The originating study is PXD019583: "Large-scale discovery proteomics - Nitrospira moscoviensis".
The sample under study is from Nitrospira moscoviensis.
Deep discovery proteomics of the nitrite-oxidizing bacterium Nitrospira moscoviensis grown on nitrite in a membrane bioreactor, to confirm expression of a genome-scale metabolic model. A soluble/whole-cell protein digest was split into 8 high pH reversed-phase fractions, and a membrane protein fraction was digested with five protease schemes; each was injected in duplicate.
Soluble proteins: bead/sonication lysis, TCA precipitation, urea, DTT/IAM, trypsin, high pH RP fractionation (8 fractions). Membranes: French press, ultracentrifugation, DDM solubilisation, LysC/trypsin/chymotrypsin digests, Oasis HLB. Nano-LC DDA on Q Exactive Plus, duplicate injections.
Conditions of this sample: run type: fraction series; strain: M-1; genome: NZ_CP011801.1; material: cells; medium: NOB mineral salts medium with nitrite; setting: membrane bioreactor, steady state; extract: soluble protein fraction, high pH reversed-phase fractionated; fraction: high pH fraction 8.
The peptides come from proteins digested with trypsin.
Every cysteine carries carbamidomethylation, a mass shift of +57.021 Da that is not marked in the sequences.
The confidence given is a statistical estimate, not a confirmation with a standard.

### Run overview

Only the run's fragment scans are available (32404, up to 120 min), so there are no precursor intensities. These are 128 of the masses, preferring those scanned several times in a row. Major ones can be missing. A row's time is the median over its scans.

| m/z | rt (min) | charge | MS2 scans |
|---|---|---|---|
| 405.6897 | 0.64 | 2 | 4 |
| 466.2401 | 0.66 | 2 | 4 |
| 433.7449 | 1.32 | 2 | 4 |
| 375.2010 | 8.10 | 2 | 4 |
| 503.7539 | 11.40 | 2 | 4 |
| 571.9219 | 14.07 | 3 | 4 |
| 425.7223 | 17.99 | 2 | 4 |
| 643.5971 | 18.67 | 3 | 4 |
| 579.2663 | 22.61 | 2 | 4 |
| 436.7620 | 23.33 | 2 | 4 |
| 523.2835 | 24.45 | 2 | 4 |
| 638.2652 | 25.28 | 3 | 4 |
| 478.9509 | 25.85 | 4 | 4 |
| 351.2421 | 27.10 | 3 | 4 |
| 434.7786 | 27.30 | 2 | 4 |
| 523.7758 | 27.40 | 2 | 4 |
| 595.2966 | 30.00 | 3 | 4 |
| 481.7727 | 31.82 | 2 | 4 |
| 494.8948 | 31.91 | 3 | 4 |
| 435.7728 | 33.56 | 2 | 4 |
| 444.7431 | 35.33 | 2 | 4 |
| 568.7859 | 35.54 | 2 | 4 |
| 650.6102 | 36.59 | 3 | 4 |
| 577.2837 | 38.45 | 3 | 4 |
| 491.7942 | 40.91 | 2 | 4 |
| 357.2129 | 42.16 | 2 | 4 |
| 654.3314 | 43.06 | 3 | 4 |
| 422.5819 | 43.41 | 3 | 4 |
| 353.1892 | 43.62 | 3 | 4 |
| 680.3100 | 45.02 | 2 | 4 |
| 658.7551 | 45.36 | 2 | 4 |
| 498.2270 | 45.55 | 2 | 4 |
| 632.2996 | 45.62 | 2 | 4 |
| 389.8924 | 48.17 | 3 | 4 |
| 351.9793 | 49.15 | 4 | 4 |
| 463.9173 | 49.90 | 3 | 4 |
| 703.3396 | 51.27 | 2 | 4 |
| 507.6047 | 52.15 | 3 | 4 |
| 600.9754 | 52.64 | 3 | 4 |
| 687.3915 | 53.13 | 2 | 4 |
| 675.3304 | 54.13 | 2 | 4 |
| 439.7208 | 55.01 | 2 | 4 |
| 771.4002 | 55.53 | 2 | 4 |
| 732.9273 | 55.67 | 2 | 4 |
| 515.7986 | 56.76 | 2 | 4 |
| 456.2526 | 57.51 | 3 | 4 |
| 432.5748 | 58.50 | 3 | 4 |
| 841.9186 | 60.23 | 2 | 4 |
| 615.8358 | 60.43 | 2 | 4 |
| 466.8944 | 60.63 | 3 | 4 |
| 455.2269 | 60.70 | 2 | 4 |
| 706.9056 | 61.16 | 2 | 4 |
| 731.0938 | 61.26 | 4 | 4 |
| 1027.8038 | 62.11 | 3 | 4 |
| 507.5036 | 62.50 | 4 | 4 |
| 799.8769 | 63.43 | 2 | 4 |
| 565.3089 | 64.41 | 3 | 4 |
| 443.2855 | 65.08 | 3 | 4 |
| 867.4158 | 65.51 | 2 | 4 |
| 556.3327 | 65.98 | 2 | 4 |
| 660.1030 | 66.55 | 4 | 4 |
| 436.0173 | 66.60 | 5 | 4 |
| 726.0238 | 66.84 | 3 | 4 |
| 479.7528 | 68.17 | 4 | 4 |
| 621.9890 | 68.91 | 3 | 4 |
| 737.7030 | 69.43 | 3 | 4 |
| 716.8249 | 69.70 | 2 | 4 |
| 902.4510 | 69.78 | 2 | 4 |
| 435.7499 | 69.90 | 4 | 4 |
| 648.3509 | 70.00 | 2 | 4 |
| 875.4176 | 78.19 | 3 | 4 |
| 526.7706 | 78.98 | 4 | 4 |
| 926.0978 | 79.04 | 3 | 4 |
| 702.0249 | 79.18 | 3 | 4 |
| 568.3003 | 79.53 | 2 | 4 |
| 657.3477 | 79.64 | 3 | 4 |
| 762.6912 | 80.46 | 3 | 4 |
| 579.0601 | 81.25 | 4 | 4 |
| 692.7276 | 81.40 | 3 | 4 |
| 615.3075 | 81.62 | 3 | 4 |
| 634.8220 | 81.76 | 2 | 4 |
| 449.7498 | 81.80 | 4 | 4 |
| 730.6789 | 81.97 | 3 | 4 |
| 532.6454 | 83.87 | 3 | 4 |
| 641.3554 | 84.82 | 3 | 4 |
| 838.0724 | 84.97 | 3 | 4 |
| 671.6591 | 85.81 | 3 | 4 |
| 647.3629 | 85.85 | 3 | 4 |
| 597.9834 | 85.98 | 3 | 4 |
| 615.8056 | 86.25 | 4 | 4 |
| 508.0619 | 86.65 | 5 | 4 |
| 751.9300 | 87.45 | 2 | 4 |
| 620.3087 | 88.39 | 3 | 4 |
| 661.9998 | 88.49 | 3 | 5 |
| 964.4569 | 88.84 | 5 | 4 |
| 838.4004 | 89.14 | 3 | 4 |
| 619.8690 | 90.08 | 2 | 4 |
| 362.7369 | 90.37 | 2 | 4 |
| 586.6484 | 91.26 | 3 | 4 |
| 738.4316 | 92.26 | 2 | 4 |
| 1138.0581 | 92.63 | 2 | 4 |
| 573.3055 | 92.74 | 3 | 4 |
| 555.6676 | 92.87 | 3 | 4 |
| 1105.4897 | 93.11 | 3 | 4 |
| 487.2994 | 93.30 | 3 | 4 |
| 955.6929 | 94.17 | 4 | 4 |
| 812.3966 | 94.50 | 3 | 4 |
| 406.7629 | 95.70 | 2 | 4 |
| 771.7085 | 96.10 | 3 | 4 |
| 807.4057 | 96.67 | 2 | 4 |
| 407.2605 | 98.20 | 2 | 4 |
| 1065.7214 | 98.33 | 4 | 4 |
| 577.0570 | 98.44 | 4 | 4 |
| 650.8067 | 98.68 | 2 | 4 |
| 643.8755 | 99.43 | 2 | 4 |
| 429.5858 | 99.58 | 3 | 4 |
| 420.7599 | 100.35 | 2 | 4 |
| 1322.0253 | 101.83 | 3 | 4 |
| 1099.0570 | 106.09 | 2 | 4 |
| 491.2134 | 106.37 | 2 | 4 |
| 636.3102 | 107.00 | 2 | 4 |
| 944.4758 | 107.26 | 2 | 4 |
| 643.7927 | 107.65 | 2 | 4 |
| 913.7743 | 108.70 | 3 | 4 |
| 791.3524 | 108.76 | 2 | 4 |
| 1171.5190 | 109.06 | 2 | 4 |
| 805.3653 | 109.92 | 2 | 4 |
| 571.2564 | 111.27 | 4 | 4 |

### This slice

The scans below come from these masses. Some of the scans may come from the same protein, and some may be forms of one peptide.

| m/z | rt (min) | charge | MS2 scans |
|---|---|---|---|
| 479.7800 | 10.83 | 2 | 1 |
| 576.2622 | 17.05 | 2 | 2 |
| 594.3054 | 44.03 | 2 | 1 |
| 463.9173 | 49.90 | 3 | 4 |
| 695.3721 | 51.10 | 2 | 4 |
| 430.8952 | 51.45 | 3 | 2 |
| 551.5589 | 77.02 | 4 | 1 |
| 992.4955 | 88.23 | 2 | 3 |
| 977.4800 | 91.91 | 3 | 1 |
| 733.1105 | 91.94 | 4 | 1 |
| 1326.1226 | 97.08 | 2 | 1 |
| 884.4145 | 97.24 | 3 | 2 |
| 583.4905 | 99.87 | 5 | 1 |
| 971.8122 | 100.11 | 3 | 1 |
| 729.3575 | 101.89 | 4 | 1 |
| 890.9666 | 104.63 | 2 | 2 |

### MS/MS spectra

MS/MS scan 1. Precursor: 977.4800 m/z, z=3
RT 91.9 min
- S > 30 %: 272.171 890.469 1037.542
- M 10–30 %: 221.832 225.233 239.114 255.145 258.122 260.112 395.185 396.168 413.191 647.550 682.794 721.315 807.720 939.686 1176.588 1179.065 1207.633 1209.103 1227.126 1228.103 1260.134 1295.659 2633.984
Suggested sequence: QFHTFSNDRELTVM[Oxidation]GLFGSFVVEPR at M+1 - 60%
Peak labels:
ion	m/z
HT internal	239.114
y2-NH3+	255.145
b2-H2O+	258.122
y2+	272.171
b3-H2O+	395.185
b3-NH3+	396.168
b3+	413.191
y8+	890.469
y9+	1037.542
y11+	1207.633

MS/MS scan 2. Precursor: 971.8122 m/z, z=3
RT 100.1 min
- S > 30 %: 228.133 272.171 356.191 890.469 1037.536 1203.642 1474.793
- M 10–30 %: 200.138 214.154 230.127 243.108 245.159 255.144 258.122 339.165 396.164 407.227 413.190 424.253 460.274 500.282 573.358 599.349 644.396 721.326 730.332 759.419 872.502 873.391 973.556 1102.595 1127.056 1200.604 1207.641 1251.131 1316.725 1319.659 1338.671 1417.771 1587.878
Suggested sequence: QFHTFSNDRELTVMGLFGSFVVEPR - 90%
Peak labels:
ion	m/z
y2-NH3+	255.144
b2-H2O+	258.122
y2+	272.171
b3-NH3+	396.164
b3+	413.190
y4+	500.282
y5+	599.349
b6-H2O+	730.332
b15-H2O++	873.391
y8+	890.469
y9+	1037.536
y20++	1127.056
y21++	1200.604
y11+	1207.641
y22++	1251.131
y23++	1319.659
y12+	1338.671

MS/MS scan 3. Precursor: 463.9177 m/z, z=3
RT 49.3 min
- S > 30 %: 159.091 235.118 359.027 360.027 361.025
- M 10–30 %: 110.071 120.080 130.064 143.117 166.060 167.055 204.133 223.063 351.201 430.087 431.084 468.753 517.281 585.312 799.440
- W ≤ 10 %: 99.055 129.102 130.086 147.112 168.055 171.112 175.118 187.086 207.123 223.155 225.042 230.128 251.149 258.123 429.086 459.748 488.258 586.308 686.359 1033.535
Suggested sequence: VAWPHLTPHFGK - 99%
Peak labels:
ion	m/z
Imm-H	110.071
Imm-F	120.080
y1-H2O+	129.102
y1-NH3+	130.086
a2+	143.117
y1+	147.112
Imm-W	159.091
b2+	171.112
y2+	204.133
y3+	351.201
y8-H2O++	459.748
y8++	468.753
y4+	488.258
y9++	517.281
y5+	585.312
y6+	686.359
y7+	799.440

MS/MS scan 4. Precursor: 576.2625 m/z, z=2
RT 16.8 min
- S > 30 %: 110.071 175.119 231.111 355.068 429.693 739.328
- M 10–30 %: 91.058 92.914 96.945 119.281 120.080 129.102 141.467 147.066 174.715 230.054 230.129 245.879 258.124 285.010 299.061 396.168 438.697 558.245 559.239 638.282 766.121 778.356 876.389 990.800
Suggested sequence: QFHTFSNDR - 99%
Peak labels:
ion	m/z
Imm-H	110.071
Imm-F	120.080
y1+	175.119
b2-H2O+	258.124
y7-H2O++	429.693
y7++	438.697
y5+	638.282
y6+	739.328
y7+	876.389

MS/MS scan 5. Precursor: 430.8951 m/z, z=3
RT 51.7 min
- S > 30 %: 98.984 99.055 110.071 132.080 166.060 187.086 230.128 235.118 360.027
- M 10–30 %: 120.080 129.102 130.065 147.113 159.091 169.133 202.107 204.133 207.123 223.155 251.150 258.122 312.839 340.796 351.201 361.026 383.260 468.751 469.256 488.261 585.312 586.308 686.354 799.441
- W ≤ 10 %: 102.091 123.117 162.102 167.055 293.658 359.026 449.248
Compared with scan 3, this peptide measures about 99.07 Da lighter. The peaks in common include scan 3's y1+, y2+, y3+, y4+, y5+, y6+, y7+ and y8++.
Suggested sequence: AWPHLTPHFGK - 99%
Peak labels:
ion	m/z
Imm-H	110.071
Imm-F	120.080
y1-H2O+	129.102
y1+	147.113
Imm-W	159.091
y2+	204.133
a2+	230.128
b2+	258.122
y8+++	312.839
y3+	351.201
PHLT internal	449.248
y8++	468.751
y4+	488.261
y5+	585.312
y6+	686.354
y7+	799.441

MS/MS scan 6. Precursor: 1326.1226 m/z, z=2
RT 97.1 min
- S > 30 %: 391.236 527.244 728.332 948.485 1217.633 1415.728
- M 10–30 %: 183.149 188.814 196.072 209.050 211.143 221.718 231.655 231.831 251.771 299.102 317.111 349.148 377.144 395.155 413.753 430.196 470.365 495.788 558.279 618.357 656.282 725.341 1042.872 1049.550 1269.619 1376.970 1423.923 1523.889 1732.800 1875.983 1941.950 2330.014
Suggested sequence: GSSYWEPLGSGDPTPATSGWQVMIK - 90%
Peak labels:
ion	m/z
b4-H2O+	377.144
y3+	391.236
b4+	395.155
PLGSGD internal	527.244
y5+	618.357
y8+	948.485
y9+	1049.550
y11+	1217.633
y13+	1415.728
y19+	1941.950

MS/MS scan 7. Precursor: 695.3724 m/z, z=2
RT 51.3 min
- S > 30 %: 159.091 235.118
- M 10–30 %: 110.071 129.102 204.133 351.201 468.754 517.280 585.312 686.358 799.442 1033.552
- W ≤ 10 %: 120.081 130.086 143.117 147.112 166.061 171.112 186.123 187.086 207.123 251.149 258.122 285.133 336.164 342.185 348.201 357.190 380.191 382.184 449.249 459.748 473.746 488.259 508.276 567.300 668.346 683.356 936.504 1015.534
Same neutral mass as scan 3, at another charge, but 2 min later. Shared peaks include scan 3's y2+, y3+, y4+, y5+, y6+, y7+, y8++ and y9++.
Suggested sequence: VAWPHLTPHFGK - 99%
Peak labels:
ion	m/z
Imm-H	110.071
Imm-F	120.081
y1-H2O+	129.102
y1-NH3+	130.086
a2+	143.117
y1+	147.112
Imm-W	159.091
b2+	171.112
y2-H2O+	186.123
y2+	204.133
PH-CO internal	207.123
PH internal	235.118
HL internal	251.149
AW internal	258.122
HF internal	285.133
TPH internal	336.164
PHL internal	348.201
y3+	351.201
b3+	357.190
PHF internal	382.184
PHLT internal	449.249
y8-H2O++	459.748
y8++	468.754
y4+	488.259
y9-H2O++	508.276
y9++	517.280
y5+	585.312
y6-H2O+	668.346
PHLTPH internal	683.356
y6+	686.358
y7+	799.442
y8+	936.504
y9-H2O+	1015.534
y9+	1033.552

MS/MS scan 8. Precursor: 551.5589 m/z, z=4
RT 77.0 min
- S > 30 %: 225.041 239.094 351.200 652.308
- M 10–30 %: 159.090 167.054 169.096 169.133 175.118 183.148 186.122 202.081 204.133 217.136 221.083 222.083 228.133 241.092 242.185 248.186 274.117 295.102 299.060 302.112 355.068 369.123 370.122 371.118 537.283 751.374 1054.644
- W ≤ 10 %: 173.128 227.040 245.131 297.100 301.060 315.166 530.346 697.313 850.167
Suggested sequence: IKAPISSDKLIGQTVDWFGK - 90%
Peak labels:
ion	m/z
Imm-W	159.090
y2-H2O+	186.122
y2+	204.133
b2+	242.185
y3+	351.200
y4+	537.283
y5+	652.308
y6+	751.374

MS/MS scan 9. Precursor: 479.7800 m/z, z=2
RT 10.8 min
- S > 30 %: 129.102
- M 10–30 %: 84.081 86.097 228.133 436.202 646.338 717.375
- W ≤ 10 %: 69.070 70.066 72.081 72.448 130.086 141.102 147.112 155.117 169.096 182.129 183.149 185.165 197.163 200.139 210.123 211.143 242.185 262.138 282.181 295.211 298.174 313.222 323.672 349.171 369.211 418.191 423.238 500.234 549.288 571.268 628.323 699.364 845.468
Suggested sequence: IKAPISSDK - 99%
Peak labels:
ion	m/z
Imm-P	70.066
Imm-K-NH3	84.081
Imm-L/I	86.097
y1-H2O+	129.102
y1-NH3+	130.086
AP-CO internal	141.102
y1+	147.112
AP internal	169.096
PI-CO internal	183.149
KA internal	200.139
PI internal	211.143
b2+	242.185
y2+	262.138
API internal	282.181
b3-H2O+	295.211
PIS internal	298.174
b3+	313.222
y6++	323.672
y3+	349.171
APIS internal	369.211
y4-H2O+	418.191
y8++	423.238
y4+	436.202
PISSD internal	500.234
y5+	549.288
y6-H2O+	628.323
y6+	646.338
y7-H2O+	699.364
y7+	717.375
y8+	845.468

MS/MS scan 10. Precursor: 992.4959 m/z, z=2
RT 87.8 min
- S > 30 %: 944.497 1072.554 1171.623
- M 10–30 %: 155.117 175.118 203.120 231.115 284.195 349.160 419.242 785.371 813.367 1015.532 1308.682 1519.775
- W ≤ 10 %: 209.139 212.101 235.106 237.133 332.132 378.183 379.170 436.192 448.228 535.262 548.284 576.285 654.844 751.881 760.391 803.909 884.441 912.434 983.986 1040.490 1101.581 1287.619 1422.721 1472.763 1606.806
Suggested sequence: VMFSPNHVGAPWLEMIR - 99%
Peak labels:
ion	m/z
y1+	175.118
a2+	203.120
HV-CO internal	209.139
PN internal	212.101
b2+	231.115
FS internal	235.106
HV internal	237.133
PNH internal	349.160
b3+	378.183
y3+	419.242
SPNH internal	436.192
PNHV internal	448.228
y4+	548.284
PNHVGA internal	576.285
y11++	654.844
y13-NH3++	751.881
y13++	760.391
a7+	785.371
y14++	803.909
b7+	813.367
a8+	884.441
b8+	912.434
y7+	944.497
prec-NH3++	983.986
y8+	1015.532
b10+	1040.490
y9+	1072.554
y10+	1171.623
y11+	1308.682
y12+	1422.721
y13+	1519.775
y14+	1606.806

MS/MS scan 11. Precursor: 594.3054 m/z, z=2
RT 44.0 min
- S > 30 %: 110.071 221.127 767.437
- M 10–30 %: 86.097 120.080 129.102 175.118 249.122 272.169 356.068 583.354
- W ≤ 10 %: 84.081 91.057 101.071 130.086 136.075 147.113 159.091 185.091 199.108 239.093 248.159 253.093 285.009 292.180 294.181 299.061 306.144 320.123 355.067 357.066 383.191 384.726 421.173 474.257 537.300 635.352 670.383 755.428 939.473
Suggested sequence: TFGDPSPTIPR - 99%
Peak labels:
ion	m/z
Imm-L/I	86.097
Imm-F	120.080
y1+	175.118
PS internal	185.091
PT internal	199.108
a2+	221.127
b2+	249.122
y2+	272.169
y5++	292.180
b3+	306.144
FGD internal	320.123
PSPT internal	383.191
b4+	421.173
y5+	583.354
y6+	670.383
y7+	767.437

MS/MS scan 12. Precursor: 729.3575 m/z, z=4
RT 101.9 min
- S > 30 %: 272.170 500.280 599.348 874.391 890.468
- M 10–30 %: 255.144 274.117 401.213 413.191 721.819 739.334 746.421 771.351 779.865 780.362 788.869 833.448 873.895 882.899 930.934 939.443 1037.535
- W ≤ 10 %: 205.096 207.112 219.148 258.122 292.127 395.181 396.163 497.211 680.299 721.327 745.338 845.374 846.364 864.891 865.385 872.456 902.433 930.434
Relative to scan 2, the neutral mass is about 0.99 Da heavier. The peaks in common include scan 2's b3+, y2+, y4+, y5+, y8+ and y9+.
Suggested sequence: QFHTFSN[Deamidated]DRELTVMGLFGSFVVEPR - 85%
Peak labels:
ion	m/z
FG internal	205.096
y2-NH3+	255.144
b2-H2O+	258.122
y2+	272.170
FGS-H2O internal	274.117
FGS internal	292.127
b3-H2O+	395.181
b3-NH3+	396.163
y3+	401.213
b3+	413.191
b4-NH3+	497.211
y4+	500.280
y5+	599.348
b11-NH3++	680.299
b12++	739.334
y6+	746.421
b13-H2O++	779.865
b13-NH3++	780.362
b13++	788.869
y7+	833.448
y8-H2O+	872.456
b15-H2O++	873.895
b15-NH3++	874.391
b15++	882.899
y8+	890.468
b16-H2O++	930.434
b16-NH3++	930.934
b16++	939.443
y9+	1037.535

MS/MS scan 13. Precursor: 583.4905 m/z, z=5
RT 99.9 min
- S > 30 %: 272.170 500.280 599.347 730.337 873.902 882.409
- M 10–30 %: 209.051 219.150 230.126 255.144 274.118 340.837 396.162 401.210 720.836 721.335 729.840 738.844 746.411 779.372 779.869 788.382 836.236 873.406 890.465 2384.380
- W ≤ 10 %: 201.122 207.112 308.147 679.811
The same neutral mass as scan 2, in a different charge state and at about the same time. Shared peaks include scan 2's y2+, y4+, y5+ and y8+.
Suggested sequence: QFHTFSNDRELTVMGLFGSFVVEPR - 90%
Peak labels:
ion	m/z
TV internal	201.122
y2-NH3+	255.144
y2+	272.170
b3-NH3+	396.162
y3+	401.210
y4+	500.280
y5+	599.347
b11-NH3++	679.811
b12-H2O++	729.840
b6-H2O+	730.337
b12++	738.844
y6+	746.411
b13-H2O++	779.372
b13-NH3++	779.869
b13++	788.382
b15-H2O++	873.406
b15-NH3++	873.902
b15++	882.409
y8+	890.465

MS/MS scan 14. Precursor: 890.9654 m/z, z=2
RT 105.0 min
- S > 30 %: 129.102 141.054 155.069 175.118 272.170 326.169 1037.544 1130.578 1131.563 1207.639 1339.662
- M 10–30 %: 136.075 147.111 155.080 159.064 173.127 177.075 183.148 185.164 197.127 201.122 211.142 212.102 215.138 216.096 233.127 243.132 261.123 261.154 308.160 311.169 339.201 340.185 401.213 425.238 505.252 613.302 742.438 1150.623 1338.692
Against scan 2, the neutral mass is about 1132.50 Da lighter. Shared peaks include that scan's y2+, y9+, y11+ and y12+.
Suggested sequence: ELTVMGLFGSFVVEPR - 99%
Peak labels:
ion	m/z
TV-CO internal	173.127
y1+	175.118
TV internal	201.122
a2+	215.138
b2+	243.132
y2+	272.170
b3-H2O+	326.169
y3+	401.213
b4-H2O+	425.238
b6-H2O+	613.302
y9+	1037.544
y10+	1150.623
y11+	1207.639
y12+	1338.692

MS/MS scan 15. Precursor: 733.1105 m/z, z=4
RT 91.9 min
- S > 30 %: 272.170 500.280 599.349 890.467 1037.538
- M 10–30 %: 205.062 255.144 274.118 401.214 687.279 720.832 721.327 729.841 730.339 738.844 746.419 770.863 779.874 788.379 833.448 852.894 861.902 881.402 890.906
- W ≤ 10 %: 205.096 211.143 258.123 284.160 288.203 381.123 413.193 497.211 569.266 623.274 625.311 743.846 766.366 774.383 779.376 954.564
Against scan 13, this peptide measures about 16.00 Da heavier. Recurring here: scan 13's b12++, b13++, y2+, y3+, y4+, y5+, y6+ and y8+.
Suggested sequence: QFHTFSNDRELTVM[Oxidation]GLFGSFVVEPR - 99%
Peak labels:
ion	m/z
M[Oxidation]G internal	205.062
FG internal	205.096
y2-NH3+	255.144
b2-H2O+	258.123
y2+	272.170
y3+	401.214
b3+	413.193
b4-NH3+	497.211
y4+	500.280
y5+	599.349
b12-H2O++	729.841
b12-H2O++ 13C	730.339
b12++	738.844
y6+	746.419
b13-H2O++	779.376
b13-NH3++	779.874
b13++	788.379
y7+	833.448
b14-H2O++	852.894
b14++	861.902
b15-H2O++	881.402
y8+	890.467
y9+	1037.538

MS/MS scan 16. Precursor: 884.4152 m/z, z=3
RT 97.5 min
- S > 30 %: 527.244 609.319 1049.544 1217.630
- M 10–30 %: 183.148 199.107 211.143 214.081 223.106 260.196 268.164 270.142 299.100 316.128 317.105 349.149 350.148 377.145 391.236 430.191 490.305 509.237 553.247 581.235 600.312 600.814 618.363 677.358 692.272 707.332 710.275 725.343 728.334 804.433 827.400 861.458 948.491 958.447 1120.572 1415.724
The same neutral mass as scan 6, at another charge and at about the same time. Shared peaks include scan 6's y3+, y5+, y8+, y9+, y11+ and y13+.
Suggested sequence: GSSYWEPLGSGDPTPATSGWQVMIK - 99%
Peak labels:
ion	m/z
PL-CO internal	183.148
PT internal	199.107
PL internal	211.143
b3-H2O+	214.081
y2+	260.196
PLG internal	268.164
TPA internal	270.142
WE internal	316.128
GSGD internal	317.105
YW internal	350.148
b4-H2O+	377.145
y3+	391.236
y4+	490.305
PLGSGD internal	527.244
b5+	581.235
y11-H2O++	600.312
y11-NH3++	600.814
y11++	609.319
y5+	618.363
b6-H2O+	692.272
b6+	710.275
y6+	804.433
y7+	861.458
y8+	948.491
y9+	1049.544
y10+	1120.572
y11+	1217.630
y13+	1415.724

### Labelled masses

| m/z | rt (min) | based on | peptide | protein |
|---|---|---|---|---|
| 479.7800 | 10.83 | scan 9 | IKAPISSDK | Plastocyanin-like domain-containing protein (A0A0K2GHG0) |
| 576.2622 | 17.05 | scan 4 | QFHTFSNDR | Plastocyanin-like domain-containing protein (A0A0K2GHG0) |
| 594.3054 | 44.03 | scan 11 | TFGDPSPTIPR | Plastocyanin-like domain-containing protein (A0A0K2GHG0) |
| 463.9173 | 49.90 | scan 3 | VAWPHLTPHFGK | Plastocyanin-like domain-containing protein (A0A0K2GHG0) |
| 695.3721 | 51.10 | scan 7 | VAWPHLTPHFGK | Plastocyanin-like domain-containing protein (A0A0K2GHG0) |
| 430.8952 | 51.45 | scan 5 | AWPHLTPHFGK | Plastocyanin-like domain-containing protein (A0A0K2GHG0) |
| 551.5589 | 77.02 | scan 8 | IKAPISSDKLIGQTVDWFGK | Plastocyanin-like domain-containing protein (A0A0K2GHG0) |
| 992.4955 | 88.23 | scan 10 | VMFSPNHVGAPWLEMIR | Plastocyanin-like domain-containing protein (A0A0K2GHG0) |
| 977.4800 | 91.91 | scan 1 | QFHTFSNDRELTVM[Oxidation]GLFGSFVVEPR at M+1 (uncertain) | Plastocyanin-like domain-containing protein (A0A0K2GHG0), if the peptide is right |
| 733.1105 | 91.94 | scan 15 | QFHTFSNDRELTVM[Oxidation]GLFGSFVVEPR | Plastocyanin-like domain-containing protein (A0A0K2GHG0) |
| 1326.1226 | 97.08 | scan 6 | GSSYWEPLGSGDPTPATSGWQVMIK | Plastocyanin-like domain-containing protein (A0A0K2GHG0) |
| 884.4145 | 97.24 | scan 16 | GSSYWEPLGSGDPTPATSGWQVMIK | Plastocyanin-like domain-containing protein (A0A0K2GHG0) |
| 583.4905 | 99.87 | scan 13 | QFHTFSNDRELTVMGLFGSFVVEPR | Plastocyanin-like domain-containing protein (A0A0K2GHG0) |
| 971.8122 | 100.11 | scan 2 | QFHTFSNDRELTVMGLFGSFVVEPR | Plastocyanin-like domain-containing protein (A0A0K2GHG0) |
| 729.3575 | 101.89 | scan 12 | QFHTFSN[Deamidated]DRELTVMGLFGSFVVEPR | Plastocyanin-like domain-containing protein (A0A0K2GHG0) |
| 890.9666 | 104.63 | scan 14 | ELTVMGLFGSFVVEPR | Plastocyanin-like domain-containing protein (A0A0K2GHG0) |

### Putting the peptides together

- Scans 2, 3, 4, 5, 6, 7, 8, 9, 10, 11, 12, 13, 14, 15 and 16: 10 peptides of Plastocyanin-like domain-containing protein (NITMOv2_3660, A0A0K2GHG0). These scans cover residues 279-328, 409-419, 559-578, 673-684 and 686-702 of its 1614 residues. Scan 1 may belong here too.